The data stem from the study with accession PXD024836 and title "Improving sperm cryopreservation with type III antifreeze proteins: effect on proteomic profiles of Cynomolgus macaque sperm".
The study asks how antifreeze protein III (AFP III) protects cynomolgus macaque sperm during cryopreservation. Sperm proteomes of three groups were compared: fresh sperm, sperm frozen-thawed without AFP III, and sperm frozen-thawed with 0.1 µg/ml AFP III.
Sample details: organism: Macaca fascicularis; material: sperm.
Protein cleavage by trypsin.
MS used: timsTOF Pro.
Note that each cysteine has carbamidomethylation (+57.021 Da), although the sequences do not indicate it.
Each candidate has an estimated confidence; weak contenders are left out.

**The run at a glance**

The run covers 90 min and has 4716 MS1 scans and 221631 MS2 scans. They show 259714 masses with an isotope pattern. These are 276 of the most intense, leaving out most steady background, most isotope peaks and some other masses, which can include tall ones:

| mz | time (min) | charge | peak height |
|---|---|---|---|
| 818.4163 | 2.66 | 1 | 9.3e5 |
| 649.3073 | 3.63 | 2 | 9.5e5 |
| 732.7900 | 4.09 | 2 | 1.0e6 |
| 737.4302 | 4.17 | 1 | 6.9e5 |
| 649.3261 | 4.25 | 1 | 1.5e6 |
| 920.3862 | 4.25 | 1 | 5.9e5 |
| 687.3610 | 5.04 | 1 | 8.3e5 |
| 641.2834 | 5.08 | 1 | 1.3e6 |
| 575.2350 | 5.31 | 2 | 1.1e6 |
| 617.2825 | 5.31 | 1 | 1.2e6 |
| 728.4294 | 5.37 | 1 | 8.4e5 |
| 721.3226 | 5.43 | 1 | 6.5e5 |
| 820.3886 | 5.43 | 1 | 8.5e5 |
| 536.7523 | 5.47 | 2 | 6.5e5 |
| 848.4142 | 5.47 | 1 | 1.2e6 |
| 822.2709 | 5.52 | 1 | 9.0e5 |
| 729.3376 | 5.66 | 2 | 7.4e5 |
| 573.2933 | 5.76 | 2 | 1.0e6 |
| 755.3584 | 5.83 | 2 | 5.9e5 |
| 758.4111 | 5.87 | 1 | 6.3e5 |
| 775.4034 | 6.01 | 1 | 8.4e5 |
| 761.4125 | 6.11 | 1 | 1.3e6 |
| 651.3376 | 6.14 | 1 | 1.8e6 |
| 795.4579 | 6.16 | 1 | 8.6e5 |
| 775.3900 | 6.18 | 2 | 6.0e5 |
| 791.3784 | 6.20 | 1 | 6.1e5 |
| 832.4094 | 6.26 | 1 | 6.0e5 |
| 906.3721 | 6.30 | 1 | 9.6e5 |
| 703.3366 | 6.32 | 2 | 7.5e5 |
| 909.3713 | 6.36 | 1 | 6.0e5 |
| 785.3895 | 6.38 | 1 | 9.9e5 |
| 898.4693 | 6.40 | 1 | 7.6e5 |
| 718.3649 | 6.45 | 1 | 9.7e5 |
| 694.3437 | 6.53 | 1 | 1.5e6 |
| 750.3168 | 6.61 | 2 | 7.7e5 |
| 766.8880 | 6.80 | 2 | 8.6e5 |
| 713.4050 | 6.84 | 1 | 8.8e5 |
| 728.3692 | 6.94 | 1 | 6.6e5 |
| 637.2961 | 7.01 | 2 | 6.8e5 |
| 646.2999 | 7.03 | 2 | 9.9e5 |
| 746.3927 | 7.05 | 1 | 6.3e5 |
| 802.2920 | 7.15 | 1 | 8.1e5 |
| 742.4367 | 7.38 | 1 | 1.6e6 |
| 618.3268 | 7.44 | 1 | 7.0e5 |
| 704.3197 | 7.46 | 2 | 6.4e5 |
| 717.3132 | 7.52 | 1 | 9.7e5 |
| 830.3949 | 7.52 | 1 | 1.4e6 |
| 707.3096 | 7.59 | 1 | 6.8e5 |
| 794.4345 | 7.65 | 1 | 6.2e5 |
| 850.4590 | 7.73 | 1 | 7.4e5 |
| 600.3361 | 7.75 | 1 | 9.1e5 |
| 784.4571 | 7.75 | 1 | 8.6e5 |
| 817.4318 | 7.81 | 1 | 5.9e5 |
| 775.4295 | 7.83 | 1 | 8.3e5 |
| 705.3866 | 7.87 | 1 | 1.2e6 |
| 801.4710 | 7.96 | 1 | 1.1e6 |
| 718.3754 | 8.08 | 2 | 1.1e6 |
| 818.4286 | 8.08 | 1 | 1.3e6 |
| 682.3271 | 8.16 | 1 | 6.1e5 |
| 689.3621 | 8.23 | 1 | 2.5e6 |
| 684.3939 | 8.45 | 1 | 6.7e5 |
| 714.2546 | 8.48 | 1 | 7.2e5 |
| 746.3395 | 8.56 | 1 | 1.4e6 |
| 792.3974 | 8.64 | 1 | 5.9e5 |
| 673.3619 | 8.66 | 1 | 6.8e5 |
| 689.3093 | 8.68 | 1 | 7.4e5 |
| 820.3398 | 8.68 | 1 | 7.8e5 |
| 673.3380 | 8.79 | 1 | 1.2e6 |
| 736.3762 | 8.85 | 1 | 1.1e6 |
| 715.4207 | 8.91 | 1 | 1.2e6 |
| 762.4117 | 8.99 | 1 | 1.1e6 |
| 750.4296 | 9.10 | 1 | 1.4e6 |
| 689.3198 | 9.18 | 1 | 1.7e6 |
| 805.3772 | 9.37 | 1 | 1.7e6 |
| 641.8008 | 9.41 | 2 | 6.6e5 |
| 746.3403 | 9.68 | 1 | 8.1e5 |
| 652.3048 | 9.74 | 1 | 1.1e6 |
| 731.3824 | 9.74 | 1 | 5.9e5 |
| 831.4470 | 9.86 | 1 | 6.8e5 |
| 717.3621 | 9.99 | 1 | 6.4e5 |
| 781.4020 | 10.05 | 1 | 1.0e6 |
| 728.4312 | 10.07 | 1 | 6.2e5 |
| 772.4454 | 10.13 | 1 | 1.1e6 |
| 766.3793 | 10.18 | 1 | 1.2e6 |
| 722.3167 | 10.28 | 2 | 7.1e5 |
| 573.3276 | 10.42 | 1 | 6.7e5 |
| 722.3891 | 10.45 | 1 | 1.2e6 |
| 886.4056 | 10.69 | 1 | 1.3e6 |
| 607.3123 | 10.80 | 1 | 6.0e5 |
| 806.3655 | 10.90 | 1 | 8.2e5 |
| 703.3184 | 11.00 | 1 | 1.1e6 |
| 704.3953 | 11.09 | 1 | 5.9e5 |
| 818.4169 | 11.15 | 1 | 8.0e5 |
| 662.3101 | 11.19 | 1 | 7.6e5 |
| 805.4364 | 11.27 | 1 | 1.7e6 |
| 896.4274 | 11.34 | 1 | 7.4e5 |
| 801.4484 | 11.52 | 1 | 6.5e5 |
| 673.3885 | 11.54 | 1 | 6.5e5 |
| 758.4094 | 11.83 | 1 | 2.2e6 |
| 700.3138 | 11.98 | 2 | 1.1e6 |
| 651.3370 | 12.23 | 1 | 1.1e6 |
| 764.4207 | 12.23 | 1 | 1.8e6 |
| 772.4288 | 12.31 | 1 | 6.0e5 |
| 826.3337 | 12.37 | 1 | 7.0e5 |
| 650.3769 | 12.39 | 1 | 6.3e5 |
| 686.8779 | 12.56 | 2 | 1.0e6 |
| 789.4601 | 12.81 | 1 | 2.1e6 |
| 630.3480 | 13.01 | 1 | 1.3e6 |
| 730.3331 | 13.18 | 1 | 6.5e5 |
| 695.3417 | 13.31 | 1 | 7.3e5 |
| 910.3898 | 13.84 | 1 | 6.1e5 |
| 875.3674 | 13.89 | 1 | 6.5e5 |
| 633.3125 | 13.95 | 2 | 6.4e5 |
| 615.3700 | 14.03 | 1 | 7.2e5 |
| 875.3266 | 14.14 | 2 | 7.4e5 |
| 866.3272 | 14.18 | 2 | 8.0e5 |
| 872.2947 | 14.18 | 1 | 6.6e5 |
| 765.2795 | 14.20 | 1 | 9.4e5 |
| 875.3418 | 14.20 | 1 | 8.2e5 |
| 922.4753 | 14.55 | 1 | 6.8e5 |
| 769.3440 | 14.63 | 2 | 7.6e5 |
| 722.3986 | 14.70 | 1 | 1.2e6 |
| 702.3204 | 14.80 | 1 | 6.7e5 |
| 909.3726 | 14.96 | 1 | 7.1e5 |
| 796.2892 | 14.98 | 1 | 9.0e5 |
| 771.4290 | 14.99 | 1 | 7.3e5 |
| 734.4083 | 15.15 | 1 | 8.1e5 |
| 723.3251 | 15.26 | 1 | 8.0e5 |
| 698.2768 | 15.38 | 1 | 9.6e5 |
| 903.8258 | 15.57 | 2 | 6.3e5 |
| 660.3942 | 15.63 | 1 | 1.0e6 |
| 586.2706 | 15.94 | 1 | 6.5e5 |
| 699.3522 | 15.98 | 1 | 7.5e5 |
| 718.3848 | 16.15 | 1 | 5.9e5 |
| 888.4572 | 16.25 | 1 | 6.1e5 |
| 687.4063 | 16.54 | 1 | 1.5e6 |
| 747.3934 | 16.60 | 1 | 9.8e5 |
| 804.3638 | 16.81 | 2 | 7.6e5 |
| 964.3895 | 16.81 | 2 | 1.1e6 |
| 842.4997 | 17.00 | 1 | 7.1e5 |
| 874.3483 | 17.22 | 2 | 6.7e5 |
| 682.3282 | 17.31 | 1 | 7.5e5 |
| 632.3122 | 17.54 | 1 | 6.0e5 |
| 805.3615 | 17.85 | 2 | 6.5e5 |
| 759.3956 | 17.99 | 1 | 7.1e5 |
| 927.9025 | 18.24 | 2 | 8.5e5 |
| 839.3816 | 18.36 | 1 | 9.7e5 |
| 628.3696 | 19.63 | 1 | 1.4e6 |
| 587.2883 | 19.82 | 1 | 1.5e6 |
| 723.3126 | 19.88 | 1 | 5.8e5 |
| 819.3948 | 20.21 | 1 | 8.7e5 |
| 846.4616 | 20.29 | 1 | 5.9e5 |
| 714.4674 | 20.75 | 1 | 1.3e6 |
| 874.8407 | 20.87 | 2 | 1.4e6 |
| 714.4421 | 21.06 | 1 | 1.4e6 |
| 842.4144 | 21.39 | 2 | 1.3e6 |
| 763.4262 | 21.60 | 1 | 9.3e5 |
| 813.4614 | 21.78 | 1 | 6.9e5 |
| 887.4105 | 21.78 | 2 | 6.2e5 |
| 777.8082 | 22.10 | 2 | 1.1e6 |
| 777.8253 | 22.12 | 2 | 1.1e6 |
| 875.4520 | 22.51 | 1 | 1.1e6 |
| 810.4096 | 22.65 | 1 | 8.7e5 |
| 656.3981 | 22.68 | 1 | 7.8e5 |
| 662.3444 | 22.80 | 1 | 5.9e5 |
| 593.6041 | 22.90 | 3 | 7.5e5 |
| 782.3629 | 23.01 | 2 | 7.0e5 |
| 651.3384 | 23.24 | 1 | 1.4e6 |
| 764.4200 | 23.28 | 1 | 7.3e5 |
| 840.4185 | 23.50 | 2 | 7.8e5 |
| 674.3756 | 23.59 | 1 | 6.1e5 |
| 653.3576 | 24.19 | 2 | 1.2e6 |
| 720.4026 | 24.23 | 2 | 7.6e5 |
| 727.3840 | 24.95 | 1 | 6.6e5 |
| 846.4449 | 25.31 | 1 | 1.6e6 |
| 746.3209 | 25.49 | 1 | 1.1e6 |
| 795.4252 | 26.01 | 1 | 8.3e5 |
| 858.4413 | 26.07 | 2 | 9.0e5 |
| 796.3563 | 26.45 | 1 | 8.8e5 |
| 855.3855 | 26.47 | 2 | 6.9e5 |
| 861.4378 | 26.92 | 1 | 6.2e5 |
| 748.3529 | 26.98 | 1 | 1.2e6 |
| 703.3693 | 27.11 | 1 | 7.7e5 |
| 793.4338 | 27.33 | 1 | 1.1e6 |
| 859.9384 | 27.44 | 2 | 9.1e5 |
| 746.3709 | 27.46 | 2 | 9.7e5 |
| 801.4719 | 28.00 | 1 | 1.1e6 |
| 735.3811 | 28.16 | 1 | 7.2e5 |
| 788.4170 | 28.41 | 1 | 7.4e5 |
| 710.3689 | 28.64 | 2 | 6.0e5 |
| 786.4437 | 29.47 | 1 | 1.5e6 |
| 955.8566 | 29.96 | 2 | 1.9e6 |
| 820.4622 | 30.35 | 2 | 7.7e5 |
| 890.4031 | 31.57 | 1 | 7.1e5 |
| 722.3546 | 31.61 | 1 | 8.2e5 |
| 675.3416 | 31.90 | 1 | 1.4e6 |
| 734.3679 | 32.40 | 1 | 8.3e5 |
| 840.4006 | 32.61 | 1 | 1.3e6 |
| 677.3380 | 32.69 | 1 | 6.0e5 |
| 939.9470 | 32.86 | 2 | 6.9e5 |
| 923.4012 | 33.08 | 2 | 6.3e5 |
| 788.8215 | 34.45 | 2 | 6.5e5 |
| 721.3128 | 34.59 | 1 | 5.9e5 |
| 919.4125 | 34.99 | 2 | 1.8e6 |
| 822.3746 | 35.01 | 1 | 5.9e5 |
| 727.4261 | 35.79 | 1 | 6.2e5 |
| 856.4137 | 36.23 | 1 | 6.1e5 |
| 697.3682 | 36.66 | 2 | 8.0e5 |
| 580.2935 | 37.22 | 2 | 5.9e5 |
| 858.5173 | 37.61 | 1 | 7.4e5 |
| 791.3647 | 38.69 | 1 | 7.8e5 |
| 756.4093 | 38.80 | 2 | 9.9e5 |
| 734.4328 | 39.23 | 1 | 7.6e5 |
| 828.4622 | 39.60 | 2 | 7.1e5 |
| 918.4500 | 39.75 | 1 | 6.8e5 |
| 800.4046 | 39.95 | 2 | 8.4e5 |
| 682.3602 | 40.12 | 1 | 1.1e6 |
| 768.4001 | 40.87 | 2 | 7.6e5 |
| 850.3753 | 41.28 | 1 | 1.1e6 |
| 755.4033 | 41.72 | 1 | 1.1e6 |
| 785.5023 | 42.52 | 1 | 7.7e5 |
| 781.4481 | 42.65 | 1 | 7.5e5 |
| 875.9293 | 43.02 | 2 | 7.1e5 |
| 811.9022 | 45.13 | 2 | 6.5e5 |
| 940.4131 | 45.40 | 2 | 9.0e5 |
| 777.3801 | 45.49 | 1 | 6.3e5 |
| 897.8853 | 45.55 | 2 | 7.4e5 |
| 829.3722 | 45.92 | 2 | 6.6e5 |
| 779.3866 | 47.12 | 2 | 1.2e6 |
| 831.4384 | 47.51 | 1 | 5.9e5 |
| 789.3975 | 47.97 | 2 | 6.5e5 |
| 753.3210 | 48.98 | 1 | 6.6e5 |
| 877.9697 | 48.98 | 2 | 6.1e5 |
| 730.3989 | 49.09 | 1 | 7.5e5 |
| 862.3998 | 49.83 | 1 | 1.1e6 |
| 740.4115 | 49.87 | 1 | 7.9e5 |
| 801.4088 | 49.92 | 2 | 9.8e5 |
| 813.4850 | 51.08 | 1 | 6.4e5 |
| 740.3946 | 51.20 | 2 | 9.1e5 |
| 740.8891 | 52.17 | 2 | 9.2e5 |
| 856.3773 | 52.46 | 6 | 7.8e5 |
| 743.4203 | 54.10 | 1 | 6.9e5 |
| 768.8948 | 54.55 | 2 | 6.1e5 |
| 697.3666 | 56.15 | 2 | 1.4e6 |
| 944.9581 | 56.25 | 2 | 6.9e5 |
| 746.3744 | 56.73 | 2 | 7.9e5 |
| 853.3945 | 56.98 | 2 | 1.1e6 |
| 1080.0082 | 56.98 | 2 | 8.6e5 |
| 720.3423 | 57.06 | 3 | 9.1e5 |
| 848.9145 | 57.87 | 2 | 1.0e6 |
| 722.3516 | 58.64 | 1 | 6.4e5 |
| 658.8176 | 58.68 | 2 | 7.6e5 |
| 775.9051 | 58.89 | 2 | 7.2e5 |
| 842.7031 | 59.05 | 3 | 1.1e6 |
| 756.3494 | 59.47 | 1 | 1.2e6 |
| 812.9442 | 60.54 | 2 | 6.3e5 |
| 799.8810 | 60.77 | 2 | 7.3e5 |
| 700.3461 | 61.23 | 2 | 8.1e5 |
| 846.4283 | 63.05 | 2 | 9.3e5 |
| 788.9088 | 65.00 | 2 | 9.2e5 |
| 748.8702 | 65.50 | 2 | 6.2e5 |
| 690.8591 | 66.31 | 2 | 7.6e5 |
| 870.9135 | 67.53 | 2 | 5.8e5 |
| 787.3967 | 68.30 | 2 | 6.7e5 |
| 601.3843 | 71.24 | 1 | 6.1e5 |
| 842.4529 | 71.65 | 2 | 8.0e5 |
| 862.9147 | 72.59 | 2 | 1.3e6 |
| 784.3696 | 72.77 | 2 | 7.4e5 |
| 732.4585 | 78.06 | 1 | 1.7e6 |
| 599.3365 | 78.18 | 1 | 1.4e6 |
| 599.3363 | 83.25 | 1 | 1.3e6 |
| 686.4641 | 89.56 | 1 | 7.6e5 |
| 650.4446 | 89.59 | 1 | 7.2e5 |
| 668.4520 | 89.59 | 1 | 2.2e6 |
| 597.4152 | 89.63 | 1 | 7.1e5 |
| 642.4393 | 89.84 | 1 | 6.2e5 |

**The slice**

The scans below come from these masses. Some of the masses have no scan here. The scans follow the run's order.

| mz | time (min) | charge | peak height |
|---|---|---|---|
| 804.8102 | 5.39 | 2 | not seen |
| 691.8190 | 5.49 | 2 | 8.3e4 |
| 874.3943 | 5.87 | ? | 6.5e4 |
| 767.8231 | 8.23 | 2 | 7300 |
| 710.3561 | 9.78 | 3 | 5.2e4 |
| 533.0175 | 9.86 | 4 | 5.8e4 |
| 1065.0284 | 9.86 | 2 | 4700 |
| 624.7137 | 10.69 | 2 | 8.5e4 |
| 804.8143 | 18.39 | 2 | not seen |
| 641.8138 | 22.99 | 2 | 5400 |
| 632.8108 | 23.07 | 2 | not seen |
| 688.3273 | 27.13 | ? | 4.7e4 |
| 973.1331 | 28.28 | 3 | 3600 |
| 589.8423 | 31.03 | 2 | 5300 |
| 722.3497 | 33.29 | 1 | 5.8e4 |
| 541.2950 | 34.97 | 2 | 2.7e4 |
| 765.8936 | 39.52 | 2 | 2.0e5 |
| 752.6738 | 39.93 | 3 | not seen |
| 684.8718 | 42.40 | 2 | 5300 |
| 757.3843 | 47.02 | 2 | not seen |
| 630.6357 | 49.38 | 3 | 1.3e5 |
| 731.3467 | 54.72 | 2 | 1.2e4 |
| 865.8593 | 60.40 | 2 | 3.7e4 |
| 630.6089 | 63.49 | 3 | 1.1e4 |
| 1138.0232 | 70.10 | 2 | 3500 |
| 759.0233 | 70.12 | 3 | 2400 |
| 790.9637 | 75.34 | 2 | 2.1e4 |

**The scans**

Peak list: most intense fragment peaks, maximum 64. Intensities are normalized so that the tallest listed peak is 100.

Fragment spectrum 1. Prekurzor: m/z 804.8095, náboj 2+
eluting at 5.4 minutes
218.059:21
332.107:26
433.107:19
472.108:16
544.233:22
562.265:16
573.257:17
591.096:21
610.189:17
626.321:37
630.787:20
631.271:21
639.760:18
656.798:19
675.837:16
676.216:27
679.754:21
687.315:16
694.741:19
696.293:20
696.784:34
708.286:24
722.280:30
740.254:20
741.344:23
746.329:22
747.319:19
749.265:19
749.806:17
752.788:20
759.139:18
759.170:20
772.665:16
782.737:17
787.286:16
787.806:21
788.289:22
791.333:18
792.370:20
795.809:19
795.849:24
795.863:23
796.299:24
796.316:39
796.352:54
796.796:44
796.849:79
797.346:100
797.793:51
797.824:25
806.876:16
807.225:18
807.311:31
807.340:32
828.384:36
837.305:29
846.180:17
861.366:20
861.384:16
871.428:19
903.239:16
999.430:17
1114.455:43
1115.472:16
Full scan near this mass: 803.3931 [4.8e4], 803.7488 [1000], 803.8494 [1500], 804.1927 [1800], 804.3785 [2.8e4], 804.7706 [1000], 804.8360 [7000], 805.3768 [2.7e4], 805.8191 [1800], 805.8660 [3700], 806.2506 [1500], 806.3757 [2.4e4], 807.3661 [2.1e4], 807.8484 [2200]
Fragment ions: 626.321 is y5; 741.344 is y6; 828.384 is y7; 999.430 is y9; 1114.455 is y10; 696.293 is y12^2+; 218.059 is b2; 332.107 is b3; 610.189 is b5; 795.809 is precursor-H2O^2+; 796.299 is precursor-NH3^2+; 796.796 is precursor-NH3^2+ isotope
Candidate: CGNYDGNSDNDHLK
Probability: 99%

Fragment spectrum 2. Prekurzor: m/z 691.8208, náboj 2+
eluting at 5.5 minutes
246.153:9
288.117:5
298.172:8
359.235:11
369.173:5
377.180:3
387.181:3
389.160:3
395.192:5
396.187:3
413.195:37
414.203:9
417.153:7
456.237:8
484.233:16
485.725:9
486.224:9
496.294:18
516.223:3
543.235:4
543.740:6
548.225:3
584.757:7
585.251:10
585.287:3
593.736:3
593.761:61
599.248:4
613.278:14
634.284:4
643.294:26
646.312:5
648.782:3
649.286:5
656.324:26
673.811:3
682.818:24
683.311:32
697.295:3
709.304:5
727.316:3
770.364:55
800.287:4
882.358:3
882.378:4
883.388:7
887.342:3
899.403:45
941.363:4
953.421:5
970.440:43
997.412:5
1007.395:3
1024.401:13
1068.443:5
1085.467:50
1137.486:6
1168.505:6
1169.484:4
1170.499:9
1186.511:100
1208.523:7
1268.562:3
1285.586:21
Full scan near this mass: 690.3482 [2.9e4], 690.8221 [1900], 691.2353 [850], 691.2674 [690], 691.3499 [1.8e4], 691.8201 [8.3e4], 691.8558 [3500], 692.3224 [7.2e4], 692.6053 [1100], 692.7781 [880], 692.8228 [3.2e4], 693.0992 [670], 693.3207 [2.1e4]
Fragment ions: 246.153 is y2; 359.235 is y3; 496.294 is y4; 656.324 is y5; 770.364 is y6; 899.403 is y7; 970.440 is y8; 485.725 is y8^2+; 1085.467 is y9; 543.235 is y9^2+; 1186.511 is y10; 593.761 is y10^2+; 1285.586 is y11; 643.294 is y11^2+; 298.172 is b3; 413.195 is b4; 484.233 is b5; 613.278 is b6; 727.316 is b7; 887.342 is b8; 1024.401 is b9; 1137.486 is b10; 1208.523 is b11; 882.378 is y7-NH3; 953.421 is y8-NH3; 1068.443 is y9-NH3; 1168.505 is y10-H2O; 1169.484 is y10-NH3; 584.757 is y10-H2O^2+; 585.251 is y10-NH3^2+; 1268.562 is y11-NH3; 634.284 is y11-H2O^2+; 395.192 is b4-H2O; 709.304 is b7-H2O; 456.237 is a5; 682.818 is precursor-H2O^2+; 683.311 is precursor-NH3^2+; 288.117 is TDA internal; 387.181 is VTDA internal; 417.153 is TDAE internal; 486.224 is y8^2+ isotope; 543.740 is y9^2+ isotope
Candidate: PVTDAENCHLAR
Probability: 99%

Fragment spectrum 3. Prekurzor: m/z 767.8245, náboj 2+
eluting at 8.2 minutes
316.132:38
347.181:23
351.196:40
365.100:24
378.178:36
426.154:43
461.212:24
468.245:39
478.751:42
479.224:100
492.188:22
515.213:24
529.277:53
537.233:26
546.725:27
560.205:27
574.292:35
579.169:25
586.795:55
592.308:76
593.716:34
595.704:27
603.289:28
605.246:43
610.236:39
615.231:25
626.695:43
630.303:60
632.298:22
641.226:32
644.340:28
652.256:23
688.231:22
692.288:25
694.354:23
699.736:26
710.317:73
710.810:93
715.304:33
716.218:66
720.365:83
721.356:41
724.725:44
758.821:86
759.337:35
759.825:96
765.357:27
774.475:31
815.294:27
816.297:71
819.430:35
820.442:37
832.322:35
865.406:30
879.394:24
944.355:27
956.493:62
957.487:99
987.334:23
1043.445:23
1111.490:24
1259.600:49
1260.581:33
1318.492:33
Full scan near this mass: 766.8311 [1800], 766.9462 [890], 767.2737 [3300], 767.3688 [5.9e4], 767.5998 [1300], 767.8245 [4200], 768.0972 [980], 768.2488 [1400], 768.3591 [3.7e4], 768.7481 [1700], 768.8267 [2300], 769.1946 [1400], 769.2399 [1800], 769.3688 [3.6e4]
Fragment ions: 378.178 is y3; 479.224 is y4; 592.308 is y5; 720.365 is y6; 819.430 is y7; 956.493 is y8; 478.751 is y8^2+; 529.277 is y9^2+; 586.795 is y10^2+; 1259.600 is y11; 630.303 is y11^2+; 710.317 is y12^2+; 579.169 is b5; 716.218 is b6; 815.294 is b7; 461.212 is y4-H2O; 574.292 is y5-H2O; 688.231 is a6; 758.821 is precursor-H2O^2+
Candidate: DCSDTHVQLTCAK
Probability: 99%

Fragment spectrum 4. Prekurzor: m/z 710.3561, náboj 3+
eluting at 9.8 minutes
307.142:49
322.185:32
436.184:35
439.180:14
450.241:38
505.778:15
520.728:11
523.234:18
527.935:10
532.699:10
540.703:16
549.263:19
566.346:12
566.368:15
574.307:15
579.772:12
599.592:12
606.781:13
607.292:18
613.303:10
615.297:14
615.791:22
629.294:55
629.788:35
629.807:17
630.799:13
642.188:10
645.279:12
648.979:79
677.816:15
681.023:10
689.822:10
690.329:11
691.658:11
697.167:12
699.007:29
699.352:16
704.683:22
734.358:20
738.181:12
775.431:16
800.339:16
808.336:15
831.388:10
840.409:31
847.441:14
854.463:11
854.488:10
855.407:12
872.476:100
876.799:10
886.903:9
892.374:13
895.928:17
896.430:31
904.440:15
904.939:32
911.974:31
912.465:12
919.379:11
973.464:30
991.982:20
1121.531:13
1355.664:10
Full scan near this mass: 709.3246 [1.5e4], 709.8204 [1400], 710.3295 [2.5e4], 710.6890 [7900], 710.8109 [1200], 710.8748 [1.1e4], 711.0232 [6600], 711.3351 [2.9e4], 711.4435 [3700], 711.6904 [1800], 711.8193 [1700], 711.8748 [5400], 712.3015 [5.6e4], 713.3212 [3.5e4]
Fragment ions: 307.142 is y2; 436.184 is y3; 549.263 is y4; 775.431 is y6; 872.476 is y7; 840.409 is y13^2+; 904.440 is y14^2+; 648.979 is y15^3+; 322.185 is b3; 450.241 is b4; 613.303 is b5; 855.407 is b7; 629.294 is b10^2+; 677.816 is b11^2+; 734.358 is b12^2+; 847.441 is b14^2+; 911.974 is b15^2+; 991.982 is b16^2+; 854.488 is y7-H2O; 895.928 is y14-NH3^2+; 704.683 is precursor-NH3^3+; 566.346 is PLLLE internal; 896.430 is y14-NH3^2+ isotope; 904.939 is y14^2+ isotope
Candidate: ALHQYNQQHHPLLLECK
Probability: 99%

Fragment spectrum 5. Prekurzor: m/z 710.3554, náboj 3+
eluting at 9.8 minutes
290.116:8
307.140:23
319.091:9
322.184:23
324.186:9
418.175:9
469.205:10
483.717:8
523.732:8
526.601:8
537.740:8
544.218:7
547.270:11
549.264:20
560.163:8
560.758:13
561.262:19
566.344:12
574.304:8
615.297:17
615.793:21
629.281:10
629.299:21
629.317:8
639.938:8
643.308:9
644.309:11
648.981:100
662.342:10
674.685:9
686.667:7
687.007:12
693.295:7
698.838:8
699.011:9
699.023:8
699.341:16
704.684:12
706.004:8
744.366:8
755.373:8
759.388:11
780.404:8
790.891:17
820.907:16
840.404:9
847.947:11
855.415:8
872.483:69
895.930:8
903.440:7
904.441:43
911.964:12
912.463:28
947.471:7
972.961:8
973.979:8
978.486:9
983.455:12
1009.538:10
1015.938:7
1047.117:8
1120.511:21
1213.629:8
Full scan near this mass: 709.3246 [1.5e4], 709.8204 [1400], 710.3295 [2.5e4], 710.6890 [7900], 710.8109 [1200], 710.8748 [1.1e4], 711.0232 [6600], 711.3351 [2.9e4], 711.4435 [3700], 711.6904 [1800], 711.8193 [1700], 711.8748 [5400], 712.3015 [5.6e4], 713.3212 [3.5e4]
Same precursor as scan 4 and at about the same time. Recurring here: scan 4's b10^2+, b15^2+, y2, y4, y7, y13^2+, y14^2+ and y15^3+.
Fragment ions: 307.140 is y2; 549.264 is y4; 662.342 is y5; 872.483 is y7; 1009.538 is y8; 840.404 is y13^2+; 904.441 is y14^2+; 972.961 is y15^2+; 648.981 is y15^3+; 322.184 is b3; 855.415 is b7; 983.455 is b8; 1120.511 is b9; 560.758 is b9^2+; 629.299 is b10^2+; 790.891 is b13^2+; 911.964 is b15^2+; 290.116 is y2-NH3; 418.175 is y3-H2O; 629.317 is y10-NH3^2+; 895.930 is y14-NH3^2+; 483.717 is b8-NH3^2+; 903.440 is b15-NH3^2+; 704.684 is precursor-NH3^3+
Candidate: ALHQYNQQHHPLLLECK
Probability: 99%

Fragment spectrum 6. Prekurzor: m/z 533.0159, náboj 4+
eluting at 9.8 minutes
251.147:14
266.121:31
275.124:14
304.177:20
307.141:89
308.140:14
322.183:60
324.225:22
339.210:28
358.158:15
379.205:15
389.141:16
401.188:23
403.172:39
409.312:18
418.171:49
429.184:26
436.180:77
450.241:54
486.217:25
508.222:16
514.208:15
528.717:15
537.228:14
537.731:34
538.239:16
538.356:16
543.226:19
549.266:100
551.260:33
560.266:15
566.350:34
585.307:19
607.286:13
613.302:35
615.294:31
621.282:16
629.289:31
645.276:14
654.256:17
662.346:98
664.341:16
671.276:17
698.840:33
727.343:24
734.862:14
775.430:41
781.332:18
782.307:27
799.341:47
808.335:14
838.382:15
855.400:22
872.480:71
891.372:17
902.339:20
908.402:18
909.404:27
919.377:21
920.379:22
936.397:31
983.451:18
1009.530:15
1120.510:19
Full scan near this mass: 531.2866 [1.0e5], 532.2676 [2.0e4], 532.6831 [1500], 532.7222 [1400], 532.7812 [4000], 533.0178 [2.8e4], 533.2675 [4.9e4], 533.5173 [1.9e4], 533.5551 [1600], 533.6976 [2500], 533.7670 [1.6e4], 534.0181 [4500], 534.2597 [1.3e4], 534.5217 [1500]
The same neutral mass as scan 5, in a different charge state and at about the same time. Shared peaks include that scan's b8, b9, b10^2+, y2, y4, y5, y7 and y8.
Fragment ions: 307.141 is y2; 436.180 is y3; 549.266 is y4; 662.346 is y5; 775.430 is y6; 872.480 is y7; 1009.530 is y8; 322.183 is b3; 450.241 is b4; 613.302 is b5; 727.343 is b6; 855.400 is b7; 983.451 is b8; 1120.510 is b9; 629.289 is b10^2+; 418.171 is y3-H2O; 304.177 is b3-H2O; 585.307 is a5; 251.147 is LH internal; 266.121 is HQ internal; 275.124 is HH internal; 324.225 is PLL internal; 379.205 is LHQ internal; 429.184 is HQY internal; 508.222 is NQQH internal; 543.226 is HQYN internal; 566.350 is PLLLE internal
Candidate: ALHQYNQQHHPLLLECK
Probability: 99%

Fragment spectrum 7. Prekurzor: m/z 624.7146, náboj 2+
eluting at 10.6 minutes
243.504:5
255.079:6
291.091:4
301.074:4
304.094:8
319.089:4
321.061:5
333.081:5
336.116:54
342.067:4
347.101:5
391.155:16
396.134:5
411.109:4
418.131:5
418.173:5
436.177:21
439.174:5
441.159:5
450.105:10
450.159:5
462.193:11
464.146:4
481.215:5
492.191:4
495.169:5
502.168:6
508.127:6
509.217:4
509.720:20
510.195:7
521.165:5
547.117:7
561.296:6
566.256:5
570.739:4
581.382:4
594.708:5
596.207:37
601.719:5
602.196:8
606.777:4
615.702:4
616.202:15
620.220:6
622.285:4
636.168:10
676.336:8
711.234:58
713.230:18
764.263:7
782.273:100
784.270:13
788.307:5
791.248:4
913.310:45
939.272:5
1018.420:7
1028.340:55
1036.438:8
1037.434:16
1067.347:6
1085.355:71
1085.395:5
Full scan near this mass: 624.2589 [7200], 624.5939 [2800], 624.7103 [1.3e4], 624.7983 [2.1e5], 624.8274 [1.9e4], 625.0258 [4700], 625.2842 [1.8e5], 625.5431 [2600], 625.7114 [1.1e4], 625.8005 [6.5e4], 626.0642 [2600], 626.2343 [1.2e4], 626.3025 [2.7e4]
Fragment ions: none made
Candidate: unassigned

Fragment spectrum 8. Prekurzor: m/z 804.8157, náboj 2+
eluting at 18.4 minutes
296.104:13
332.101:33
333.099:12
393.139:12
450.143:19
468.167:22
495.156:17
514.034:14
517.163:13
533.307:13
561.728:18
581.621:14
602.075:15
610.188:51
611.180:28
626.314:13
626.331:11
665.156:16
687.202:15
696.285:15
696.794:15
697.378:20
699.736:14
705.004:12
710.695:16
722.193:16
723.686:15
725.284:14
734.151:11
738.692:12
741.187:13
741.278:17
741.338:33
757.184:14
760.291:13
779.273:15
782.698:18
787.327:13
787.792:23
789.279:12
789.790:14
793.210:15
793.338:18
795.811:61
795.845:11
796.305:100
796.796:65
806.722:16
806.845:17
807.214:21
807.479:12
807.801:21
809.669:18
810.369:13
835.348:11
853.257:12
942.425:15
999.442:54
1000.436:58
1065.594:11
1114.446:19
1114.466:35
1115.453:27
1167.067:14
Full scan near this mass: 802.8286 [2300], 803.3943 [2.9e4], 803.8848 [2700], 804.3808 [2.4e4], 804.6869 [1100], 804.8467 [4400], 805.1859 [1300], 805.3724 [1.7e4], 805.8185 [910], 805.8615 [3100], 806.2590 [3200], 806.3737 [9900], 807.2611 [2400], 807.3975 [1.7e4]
Same precursor as scan 1, but 13 min later. Recurring here: that scan's b3, b5, y5, y6, y9, y10 and y12^2+.
Fragment ions: 626.331 is y5; 741.338 is y6; 942.425 is y8; 999.442 is y9; 1114.466 is y10; 696.285 is y12^2+; 332.101 is b3; 495.156 is b4; 610.188 is b5; 810.369 is y7-H2O; 795.811 is precursor-H2O^2+; 796.305 is precursor-NH3^2+; 393.139 is NYD internal
Candidate: CGNYDGNSDNDHLK
Probability: 99%

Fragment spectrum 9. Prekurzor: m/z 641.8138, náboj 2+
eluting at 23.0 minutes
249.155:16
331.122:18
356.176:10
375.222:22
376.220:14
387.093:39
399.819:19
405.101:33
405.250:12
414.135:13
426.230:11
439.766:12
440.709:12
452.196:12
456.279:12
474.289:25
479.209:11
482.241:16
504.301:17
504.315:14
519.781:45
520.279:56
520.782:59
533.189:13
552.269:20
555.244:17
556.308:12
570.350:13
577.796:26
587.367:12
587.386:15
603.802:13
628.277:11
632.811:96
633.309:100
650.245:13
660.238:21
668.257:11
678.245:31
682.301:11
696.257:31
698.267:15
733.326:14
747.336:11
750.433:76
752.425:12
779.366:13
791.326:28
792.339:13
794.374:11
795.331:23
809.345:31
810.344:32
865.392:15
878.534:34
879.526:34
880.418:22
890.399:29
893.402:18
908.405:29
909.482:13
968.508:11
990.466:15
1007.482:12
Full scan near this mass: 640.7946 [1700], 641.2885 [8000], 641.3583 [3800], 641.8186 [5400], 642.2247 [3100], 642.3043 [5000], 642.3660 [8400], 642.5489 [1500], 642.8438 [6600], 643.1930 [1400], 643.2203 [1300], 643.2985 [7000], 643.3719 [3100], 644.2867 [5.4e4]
Fragment ions: 375.222 is y3; 474.289 is y4; 587.367 is y5; 750.433 is y6; 878.534 is y7; 439.766 is y7^2+; 519.781 is y8^2+; 405.101 is b3; 533.189 is b4; 696.257 is b5; 809.345 is b6; 908.405 is b7; 1007.482 is b8; 456.279 is y4-H2O; 570.350 is y5-NH3; 387.093 is b3-H2O; 678.245 is b5-H2O; 791.326 is b6-H2O; 890.399 is b7-H2O; 990.466 is b8-NH3; 880.418 is a7; 632.811 is precursor-H2O^2+; 633.309 is precursor-NH3^2+; 376.220 is YIV internal; 504.315 is KYIV internal; 520.279 is y8^2+ isotope; 520.782 is y8^2+ 2nd isotope; 810.344 is b6 isotope
Candidate: EDCKYIVVEK
Probability: 99%

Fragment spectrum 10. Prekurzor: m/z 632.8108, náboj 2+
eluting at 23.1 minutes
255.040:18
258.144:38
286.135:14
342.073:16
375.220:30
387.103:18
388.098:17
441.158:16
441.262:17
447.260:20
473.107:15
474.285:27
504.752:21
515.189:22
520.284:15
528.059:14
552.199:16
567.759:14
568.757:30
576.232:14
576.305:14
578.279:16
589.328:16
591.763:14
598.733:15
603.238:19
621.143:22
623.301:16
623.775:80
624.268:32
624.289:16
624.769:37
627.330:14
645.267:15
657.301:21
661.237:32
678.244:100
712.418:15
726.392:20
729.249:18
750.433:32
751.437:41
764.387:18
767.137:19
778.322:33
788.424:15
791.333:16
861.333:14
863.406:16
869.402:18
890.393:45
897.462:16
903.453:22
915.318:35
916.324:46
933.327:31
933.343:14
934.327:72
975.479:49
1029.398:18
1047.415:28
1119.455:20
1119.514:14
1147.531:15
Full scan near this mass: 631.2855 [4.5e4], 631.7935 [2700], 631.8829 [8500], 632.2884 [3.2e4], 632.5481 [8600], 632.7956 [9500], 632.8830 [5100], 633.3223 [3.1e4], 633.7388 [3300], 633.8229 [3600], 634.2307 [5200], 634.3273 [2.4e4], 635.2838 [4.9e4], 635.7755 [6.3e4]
Fragment ions: none made
Candidate: not identified

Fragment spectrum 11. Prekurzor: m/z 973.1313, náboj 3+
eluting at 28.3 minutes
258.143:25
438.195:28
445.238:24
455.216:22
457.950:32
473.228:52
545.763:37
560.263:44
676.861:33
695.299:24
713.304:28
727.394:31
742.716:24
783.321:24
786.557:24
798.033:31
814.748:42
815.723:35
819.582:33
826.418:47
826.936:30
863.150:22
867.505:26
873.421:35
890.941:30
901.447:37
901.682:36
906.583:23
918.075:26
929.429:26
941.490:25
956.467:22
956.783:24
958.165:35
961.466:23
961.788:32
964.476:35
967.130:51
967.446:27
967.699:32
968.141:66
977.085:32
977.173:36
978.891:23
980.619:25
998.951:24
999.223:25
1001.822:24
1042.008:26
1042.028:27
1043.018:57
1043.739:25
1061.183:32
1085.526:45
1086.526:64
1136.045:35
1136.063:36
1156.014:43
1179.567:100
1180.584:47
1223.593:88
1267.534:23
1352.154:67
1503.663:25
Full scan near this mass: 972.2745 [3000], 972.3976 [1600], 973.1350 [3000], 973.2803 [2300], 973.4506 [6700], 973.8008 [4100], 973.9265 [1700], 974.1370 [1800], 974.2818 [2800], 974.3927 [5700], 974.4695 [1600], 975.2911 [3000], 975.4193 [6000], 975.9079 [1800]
Fragment ions: 676.861 is y12^2+; 727.394 is y13^2+; 890.941 is y16^2+; 941.490 is y17^2+; 1042.028 is y20^2+; 1085.526 is y21^2+; 1136.063 is y22^2+; 1179.567 is y23^2+; 473.228 is b5; 560.263 is b6; 455.216 is b5-H2O; 445.238 is a5; 967.130 is precursor-H2O^3+; 967.446 is precursor-NH3^3+; 258.143 is SGI internal
Candidate: TNSGISSTSGGSTEPTTPDSERPAQALLR
Probability: 90%

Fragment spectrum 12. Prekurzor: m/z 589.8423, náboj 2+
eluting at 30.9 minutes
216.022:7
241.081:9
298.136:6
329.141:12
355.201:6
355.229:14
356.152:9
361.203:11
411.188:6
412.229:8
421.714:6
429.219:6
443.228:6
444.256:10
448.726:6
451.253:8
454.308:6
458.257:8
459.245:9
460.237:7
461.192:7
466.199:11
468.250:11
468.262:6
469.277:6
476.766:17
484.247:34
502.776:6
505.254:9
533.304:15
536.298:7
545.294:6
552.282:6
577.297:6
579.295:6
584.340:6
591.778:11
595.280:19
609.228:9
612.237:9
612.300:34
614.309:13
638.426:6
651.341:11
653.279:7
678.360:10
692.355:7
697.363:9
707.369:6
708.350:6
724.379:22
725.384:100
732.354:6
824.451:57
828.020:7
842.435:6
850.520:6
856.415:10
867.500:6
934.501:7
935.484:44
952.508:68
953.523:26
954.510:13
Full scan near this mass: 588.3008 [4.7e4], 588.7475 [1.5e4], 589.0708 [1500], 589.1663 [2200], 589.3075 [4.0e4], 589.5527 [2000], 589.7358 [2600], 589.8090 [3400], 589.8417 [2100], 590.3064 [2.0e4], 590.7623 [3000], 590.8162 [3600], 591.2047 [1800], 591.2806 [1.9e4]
Fragment ions: 355.201 is y3; 484.247 is y4; 612.300 is y5; 725.384 is y6; 824.451 is y7; 952.508 is y8; 476.766 is y8^2+; 533.304 is y9^2+; 355.229 is b3; 595.280 is y5-NH3; 298.136 is y5-NH3^2+; 707.369 is y6-H2O; 708.350 is y6-NH3; 934.501 is y8-H2O; 935.484 is y8-NH3; 468.250 is y8-NH3^2+; 329.141 is QEA internal; 466.199 is QEAH internal
Candidate: LLQVLQEAHK
Probability: 99%

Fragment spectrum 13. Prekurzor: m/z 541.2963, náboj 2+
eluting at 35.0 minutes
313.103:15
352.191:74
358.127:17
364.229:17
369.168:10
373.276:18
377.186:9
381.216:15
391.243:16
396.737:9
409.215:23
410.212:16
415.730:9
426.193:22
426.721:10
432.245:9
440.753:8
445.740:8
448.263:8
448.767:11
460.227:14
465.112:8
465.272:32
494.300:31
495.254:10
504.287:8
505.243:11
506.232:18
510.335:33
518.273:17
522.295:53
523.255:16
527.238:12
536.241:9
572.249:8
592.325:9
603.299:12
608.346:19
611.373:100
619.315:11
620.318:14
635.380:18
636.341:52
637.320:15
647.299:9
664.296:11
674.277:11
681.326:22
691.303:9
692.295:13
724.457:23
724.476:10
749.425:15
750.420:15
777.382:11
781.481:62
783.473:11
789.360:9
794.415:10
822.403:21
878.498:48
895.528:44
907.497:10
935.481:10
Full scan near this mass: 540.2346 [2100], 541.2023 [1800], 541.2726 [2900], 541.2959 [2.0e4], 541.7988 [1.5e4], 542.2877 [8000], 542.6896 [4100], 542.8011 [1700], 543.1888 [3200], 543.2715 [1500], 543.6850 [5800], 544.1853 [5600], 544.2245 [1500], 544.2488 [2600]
Fragment ions: 373.276 is y3; 510.335 is y4; 611.373 is y5; 724.476 is y6; 781.481 is y7; 391.243 is y7^2+; 895.528 is y8; 448.263 is y8^2+; 358.127 is b4; 572.249 is b6; 822.403 is b8; 935.481 is b9; 878.498 is y8-NH3; 504.287 is y9-NH3^2+; 691.303 is b7-H2O; 692.295 is b7-NH3; 352.191 is ITH internal; 364.229 is HLI internal; 409.215 is GITH internal; 465.272 is ITHL internal
Candidate: GENGITHLIK
Probability: 99%

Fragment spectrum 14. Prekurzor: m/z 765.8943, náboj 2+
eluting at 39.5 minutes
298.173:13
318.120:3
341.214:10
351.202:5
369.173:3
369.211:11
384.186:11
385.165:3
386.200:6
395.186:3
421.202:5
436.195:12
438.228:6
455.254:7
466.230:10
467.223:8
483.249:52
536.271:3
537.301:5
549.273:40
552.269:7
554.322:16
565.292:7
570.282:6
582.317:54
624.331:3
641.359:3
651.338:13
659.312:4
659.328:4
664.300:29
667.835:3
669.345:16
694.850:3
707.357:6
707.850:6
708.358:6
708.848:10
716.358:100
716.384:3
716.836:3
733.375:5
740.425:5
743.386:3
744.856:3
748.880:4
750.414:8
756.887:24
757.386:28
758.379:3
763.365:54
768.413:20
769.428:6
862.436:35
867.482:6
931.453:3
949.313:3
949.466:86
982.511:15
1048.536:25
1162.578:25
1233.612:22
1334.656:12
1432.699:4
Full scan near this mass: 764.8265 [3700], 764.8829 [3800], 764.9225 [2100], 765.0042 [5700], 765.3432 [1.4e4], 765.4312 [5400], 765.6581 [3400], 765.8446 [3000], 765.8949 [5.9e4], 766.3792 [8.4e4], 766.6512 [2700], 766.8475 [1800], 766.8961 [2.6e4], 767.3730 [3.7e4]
Fragment ions: 436.195 is y3; 549.273 is y4; 664.300 is y5; 763.365 is y6; 862.436 is y7; 949.466 is y8; 1048.536 is y9; 1162.578 is y10; 1233.612 is y11; 1334.656 is y12; 667.835 is y12^2+; 716.358 is y13^2+; 298.173 is b3; 369.211 is b4; 483.249 is b5; 582.317 is b6; 669.345 is b7; 768.413 is b8; 867.482 is b9; 982.511 is b10; 318.120 is y2-NH3; 931.453 is y8-H2O; 659.328 is y12-NH3^2+; 707.357 is y13-H2O^2+; 707.850 is y13-NH3^2+; 351.202 is b4-H2O; 466.230 is b5-NH3; 565.292 is b6-NH3; 651.338 is b7-H2O; 750.414 is b8-H2O; 341.214 is a4; 455.254 is a5; 554.322 is a6; 740.425 is a8; 756.887 is precursor-H2O^2+; 757.386 is precursor-NH3^2+; 384.186 is PTAN internal; 386.200 is TANV internal; 570.282 is PTANVS internal; 708.358 is y13-NH3^2+ isotope
Candidate: VPTANVSVVDLTCR
Probability: 99%

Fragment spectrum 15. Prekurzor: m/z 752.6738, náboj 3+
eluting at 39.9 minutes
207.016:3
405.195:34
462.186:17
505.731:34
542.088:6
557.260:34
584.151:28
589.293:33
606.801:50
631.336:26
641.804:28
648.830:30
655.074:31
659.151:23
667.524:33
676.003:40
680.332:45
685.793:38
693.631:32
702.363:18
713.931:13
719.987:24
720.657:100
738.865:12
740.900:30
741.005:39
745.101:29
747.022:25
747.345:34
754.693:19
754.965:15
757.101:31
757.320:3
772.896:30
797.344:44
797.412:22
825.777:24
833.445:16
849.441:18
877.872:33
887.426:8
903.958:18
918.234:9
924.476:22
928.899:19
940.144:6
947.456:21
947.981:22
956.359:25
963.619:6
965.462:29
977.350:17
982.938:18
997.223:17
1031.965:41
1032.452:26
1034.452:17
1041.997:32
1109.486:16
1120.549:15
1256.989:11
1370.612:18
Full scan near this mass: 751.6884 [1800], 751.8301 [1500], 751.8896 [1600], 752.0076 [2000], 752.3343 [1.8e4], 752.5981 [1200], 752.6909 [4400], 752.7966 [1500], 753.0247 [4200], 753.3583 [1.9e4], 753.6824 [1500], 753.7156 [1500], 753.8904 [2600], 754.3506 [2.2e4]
Fragment ions: 680.332 is y5; 405.195 is y6^2+; 1109.486 is y8; 797.344 is y12^2+; 982.938 is y15^2+; 887.426 is b8; 1032.452 is b17-H2O^2+; 747.022 is precursor-NH3^3+
Candidate: PPPIEESHPYYHEIYNDR
Probability: 60%

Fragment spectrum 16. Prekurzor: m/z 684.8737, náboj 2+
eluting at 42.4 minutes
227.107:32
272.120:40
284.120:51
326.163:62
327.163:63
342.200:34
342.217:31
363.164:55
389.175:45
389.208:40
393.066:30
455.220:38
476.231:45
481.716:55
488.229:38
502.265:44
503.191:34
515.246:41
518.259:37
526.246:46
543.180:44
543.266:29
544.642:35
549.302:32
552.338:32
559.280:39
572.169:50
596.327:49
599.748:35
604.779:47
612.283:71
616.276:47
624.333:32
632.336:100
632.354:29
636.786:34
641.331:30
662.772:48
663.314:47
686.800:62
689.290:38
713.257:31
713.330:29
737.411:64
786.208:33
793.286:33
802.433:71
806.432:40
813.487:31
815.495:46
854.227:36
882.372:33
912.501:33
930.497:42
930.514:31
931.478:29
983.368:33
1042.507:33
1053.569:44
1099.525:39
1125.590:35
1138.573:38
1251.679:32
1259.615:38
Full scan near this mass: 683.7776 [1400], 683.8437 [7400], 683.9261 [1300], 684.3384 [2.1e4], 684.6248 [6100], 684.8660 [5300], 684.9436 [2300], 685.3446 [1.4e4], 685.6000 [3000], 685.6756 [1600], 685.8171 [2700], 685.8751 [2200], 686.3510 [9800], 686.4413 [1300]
Fragment ions: 632.336 is y5; 802.433 is y7; 930.497 is y8; 326.163 is b3; 624.333 is b6; 737.411 is b7; 1125.590 is b10; 518.259 is y4-NH3; 549.302 is b5-H2O
Candidate: PEVLQGIPYQPK
Probability: 80%

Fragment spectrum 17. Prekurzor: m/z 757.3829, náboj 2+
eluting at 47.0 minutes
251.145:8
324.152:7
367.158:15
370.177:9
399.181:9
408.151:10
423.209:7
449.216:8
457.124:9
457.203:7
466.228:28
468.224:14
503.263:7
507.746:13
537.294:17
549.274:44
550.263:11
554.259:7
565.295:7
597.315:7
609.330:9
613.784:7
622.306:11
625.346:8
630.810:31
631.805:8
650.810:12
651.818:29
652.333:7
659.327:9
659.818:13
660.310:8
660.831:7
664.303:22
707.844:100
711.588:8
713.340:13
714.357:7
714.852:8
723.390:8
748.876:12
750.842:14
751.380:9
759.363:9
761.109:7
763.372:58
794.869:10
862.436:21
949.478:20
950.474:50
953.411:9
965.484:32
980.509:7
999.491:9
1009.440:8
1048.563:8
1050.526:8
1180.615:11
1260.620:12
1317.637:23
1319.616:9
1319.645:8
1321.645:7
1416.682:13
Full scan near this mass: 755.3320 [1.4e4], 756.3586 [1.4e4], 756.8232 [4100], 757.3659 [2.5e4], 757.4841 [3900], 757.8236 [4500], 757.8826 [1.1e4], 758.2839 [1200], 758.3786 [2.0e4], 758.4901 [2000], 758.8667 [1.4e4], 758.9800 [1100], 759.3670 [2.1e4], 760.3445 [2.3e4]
Compared with scan 14, this peptide measures about 17.02 Da lighter. Recurring here: that scan's y4, y5, y6, y7 and y8. Shifted by that mass: scan 14's b5 to 466.228, b6 to 565.295, b7 to 652.333, b8 to 751.380, b10 to 965.484.
Fragment ions: 549.274 is y4; 664.303 is y5; 763.372 is y6; 862.436 is y7; 949.478 is y8; 1048.563 is y9; 1317.637 is y12; 659.327 is y12^2+; 707.844 is y13^2+; 466.228 is b5; 565.295 is b6; 652.333 is b7; 751.380 is b8; 965.484 is b10; 423.209 is y7-NH3^2+; 650.810 is y12-NH3^2+; 1321.645 is b13-H2O; 748.876 is precursor-NH3^2+; 367.158 is PTAN(-17.03) internal
Candidate: VPTAN(-17.03)VSVVDLTCR
Probability: 70%

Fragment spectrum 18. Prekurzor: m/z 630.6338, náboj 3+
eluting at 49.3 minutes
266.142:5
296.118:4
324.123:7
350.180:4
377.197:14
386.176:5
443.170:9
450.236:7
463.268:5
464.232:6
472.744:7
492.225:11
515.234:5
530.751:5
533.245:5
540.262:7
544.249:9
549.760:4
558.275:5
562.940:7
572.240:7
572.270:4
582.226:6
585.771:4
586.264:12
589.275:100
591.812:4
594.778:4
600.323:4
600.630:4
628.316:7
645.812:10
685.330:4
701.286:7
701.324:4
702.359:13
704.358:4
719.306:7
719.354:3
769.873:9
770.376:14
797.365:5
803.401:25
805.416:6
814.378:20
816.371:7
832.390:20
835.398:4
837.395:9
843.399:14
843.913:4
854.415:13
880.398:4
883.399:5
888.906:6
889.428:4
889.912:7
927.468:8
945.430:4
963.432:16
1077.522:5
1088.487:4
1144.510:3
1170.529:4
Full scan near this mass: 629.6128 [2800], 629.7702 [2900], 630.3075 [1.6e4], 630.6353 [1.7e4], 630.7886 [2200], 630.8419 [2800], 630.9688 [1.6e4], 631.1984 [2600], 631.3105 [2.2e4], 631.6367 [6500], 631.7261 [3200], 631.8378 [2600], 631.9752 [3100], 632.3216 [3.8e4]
Fragment ions: 589.275 is y7; 702.359 is y8; 472.744 is y10^2+; 515.234 is b5; 572.270 is b6; 719.306 is b7; 832.390 is b8; 594.778 is b11^2+; 572.240 is y7-NH3; 685.330 is y8-NH3; 927.468 is y10-NH3; 464.232 is y10-NH3^2+; 880.398 is y18-NH3^2+; 701.286 is b7-H2O; 814.378 is b8-H2O; 1170.529 is b11-H2O; 585.771 is b11-H2O^2+; 586.264 is b11-NH3^2+
Candidate: (+42.01)-AGRGMGM(+15.99)LNLEIGGDAGGR
Probability: 50%
Alternatives: (+42.01)-AGRGM(+15.99)GMLNLEIGGDAGGR (prob. 20%)
Same sequence; the site is what is uncertain.

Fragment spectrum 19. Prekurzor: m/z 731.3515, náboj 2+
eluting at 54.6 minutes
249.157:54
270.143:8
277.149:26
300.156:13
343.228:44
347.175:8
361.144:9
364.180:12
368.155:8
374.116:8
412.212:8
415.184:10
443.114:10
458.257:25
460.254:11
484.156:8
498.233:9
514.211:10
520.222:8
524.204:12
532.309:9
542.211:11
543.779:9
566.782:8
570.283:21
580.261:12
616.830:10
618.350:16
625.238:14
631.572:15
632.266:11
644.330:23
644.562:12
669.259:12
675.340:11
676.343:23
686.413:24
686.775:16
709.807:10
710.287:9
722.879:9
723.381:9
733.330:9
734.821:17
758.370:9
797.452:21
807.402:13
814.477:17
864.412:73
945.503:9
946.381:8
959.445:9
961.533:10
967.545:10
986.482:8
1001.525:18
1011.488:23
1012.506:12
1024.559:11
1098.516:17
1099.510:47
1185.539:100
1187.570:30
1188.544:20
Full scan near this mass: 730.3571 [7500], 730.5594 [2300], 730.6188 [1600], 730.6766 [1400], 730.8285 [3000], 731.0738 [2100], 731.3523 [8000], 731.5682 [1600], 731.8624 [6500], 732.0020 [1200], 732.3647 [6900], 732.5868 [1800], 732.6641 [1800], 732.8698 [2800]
Fragment ions: 343.228 is y3; 458.257 is y4; 644.330 is y5; 807.402 is y6; 864.412 is y7; 1011.488 is y8; 1098.516 is y9; 1185.539 is y10; 277.149 is b2; 364.180 is b3; 580.261 is b5-H2O; 249.157 is a2; 368.155 is FGY internal
Candidate: YISSFGYWDPVK
Probability: 99%

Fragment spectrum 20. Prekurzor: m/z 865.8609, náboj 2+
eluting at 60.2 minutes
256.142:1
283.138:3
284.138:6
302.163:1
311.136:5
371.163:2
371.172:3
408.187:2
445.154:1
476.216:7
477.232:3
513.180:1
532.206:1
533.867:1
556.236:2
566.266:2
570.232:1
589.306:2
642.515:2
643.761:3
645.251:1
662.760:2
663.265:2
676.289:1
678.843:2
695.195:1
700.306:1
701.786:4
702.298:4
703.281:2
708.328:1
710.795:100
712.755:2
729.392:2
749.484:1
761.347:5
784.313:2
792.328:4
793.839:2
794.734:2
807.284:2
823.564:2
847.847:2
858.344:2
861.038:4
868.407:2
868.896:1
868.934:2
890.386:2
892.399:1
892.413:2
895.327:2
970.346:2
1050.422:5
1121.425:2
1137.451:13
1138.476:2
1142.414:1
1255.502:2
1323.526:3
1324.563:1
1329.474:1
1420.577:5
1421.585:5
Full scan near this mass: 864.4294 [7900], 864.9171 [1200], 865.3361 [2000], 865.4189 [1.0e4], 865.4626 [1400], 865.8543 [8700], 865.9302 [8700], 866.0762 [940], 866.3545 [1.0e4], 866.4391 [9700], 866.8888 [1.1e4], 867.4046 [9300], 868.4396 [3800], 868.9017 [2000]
Fragment ions: none made
Candidate: not identified

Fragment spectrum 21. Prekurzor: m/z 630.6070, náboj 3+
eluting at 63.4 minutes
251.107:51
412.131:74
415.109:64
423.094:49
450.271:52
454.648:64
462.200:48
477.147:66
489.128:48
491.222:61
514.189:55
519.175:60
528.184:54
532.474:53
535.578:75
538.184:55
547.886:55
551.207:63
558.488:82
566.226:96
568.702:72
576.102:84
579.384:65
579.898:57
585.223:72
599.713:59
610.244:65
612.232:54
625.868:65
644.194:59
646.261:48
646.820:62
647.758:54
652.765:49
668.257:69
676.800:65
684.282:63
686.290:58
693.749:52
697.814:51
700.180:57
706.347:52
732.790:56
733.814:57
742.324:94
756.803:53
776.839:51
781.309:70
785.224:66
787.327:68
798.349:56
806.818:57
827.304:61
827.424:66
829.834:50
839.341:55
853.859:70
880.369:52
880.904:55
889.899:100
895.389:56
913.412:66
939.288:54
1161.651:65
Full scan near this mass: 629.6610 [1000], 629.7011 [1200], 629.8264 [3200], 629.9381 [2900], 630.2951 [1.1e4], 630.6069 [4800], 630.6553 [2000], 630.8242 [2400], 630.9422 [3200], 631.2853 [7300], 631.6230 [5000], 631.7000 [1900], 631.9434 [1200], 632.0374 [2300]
Fragment ions: none made
Candidate: unknown

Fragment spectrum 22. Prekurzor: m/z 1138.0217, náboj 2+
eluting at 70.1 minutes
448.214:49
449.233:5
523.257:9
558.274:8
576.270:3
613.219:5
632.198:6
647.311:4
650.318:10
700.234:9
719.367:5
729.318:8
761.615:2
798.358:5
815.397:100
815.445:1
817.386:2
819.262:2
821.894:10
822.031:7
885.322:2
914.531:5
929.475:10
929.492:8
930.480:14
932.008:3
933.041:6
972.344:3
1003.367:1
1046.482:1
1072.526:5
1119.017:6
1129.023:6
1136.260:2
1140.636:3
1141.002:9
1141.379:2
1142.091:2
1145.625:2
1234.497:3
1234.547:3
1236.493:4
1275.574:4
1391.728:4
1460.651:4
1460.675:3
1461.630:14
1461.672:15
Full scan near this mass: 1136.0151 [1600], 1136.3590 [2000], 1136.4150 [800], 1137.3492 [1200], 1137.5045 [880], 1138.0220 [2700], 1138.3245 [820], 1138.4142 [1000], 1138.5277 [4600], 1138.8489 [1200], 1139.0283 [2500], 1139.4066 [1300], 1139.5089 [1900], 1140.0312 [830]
Fragment ions: 448.214 is y4; 576.270 is y5; 647.311 is y6; 815.397 is y8; 1140.636 is y11; 885.322 is b7; 972.344 is b8; 1234.497 is b10; 1460.651 is b12; 798.358 is y8-NH3; 1046.482 is b19-H2O^2+; 1129.023 is precursor-H2O^2+
Candidate: GQHCDTWSYVLIPAAQPGQF
Probability: 90%

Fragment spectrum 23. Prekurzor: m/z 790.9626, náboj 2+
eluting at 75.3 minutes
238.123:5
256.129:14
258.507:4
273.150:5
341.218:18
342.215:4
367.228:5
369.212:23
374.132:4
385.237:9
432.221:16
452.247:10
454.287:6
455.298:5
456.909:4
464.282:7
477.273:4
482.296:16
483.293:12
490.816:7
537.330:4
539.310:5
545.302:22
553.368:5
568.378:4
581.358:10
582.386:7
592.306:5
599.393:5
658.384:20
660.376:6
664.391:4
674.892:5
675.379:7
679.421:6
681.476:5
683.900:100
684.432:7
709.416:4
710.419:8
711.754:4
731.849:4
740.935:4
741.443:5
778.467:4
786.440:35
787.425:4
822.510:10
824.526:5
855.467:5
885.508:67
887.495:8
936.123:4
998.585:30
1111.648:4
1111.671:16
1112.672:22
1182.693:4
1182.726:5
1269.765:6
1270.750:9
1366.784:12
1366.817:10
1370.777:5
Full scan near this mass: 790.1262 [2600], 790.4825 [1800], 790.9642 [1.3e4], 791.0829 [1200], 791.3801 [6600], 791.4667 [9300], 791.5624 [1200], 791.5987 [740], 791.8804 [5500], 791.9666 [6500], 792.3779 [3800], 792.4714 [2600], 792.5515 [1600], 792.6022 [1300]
Fragment ions: 432.221 is y3; 545.302 is y4; 658.384 is y5; 786.440 is y6; 885.508 is y7; 998.585 is y8; 1111.671 is y9; 1182.726 is y10; 1269.765 is y11; 1366.817 is y12; 683.900 is y12^2+; 674.892 is y12-H2O^2+; 675.379 is y12-NH3^2+; 452.247 is b5-H2O; 256.129 is PSA internal; 341.218 is LVQ internal; 369.212 is IPSA internal; 482.296 is PSALL internal; 483.293 is QLIQ internal; 581.358 is PSALLV internal
Candidate: TIPSALLVQLIQER
Probability: 99%

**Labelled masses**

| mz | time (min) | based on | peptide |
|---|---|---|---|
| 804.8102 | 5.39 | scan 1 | CGNYDGNSDNDHLK |
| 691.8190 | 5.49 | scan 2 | PVTDAENCHLAR |
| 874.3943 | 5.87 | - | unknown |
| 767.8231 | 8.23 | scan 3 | DCSDTHVQLTCAK |
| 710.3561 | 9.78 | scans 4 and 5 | ALHQYNQQHHPLLLECK |
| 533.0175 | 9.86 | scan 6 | ALHQYNQQHHPLLLECK |
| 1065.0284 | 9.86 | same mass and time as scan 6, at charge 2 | ALHQYNQQHHPLLLECK |
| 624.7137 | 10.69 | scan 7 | unknown |
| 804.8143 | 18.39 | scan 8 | CGNYDGNSDNDHLK |
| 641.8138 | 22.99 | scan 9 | EDCKYIVVEK |
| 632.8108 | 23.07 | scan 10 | unknown |
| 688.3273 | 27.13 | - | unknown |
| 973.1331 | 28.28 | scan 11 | TNSGISSTSGGSTEPTTPDSERPAQALLR |
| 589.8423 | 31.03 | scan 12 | LLQVLQEAHK |
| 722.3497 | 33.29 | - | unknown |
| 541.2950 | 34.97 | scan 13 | GENGITHLIK |
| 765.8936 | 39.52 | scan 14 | VPTANVSVVDLTCR |
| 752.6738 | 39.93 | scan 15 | PPPIEESHPYYHEIYNDR (uncertain) |
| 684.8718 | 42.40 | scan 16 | PEVLQGIPYQPK (uncertain) |
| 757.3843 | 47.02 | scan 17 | VPTAN(-17.03)VSVVDLTCR (uncertain) |
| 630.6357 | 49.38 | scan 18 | (+42.01)-AGRGMGM(+15.99)LNLEIGGDAGGR (only a guess) |
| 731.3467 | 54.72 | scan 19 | YISSFGYWDPVK |
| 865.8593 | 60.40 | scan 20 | unknown |
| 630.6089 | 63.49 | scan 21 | unknown |
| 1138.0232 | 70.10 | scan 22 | GQHCDTWSYVLIPAAQPGQF |
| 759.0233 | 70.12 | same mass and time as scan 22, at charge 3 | GQHCDTWSYVLIPAAQPGQF |
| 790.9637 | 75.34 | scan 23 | TIPSALLVQLIQER |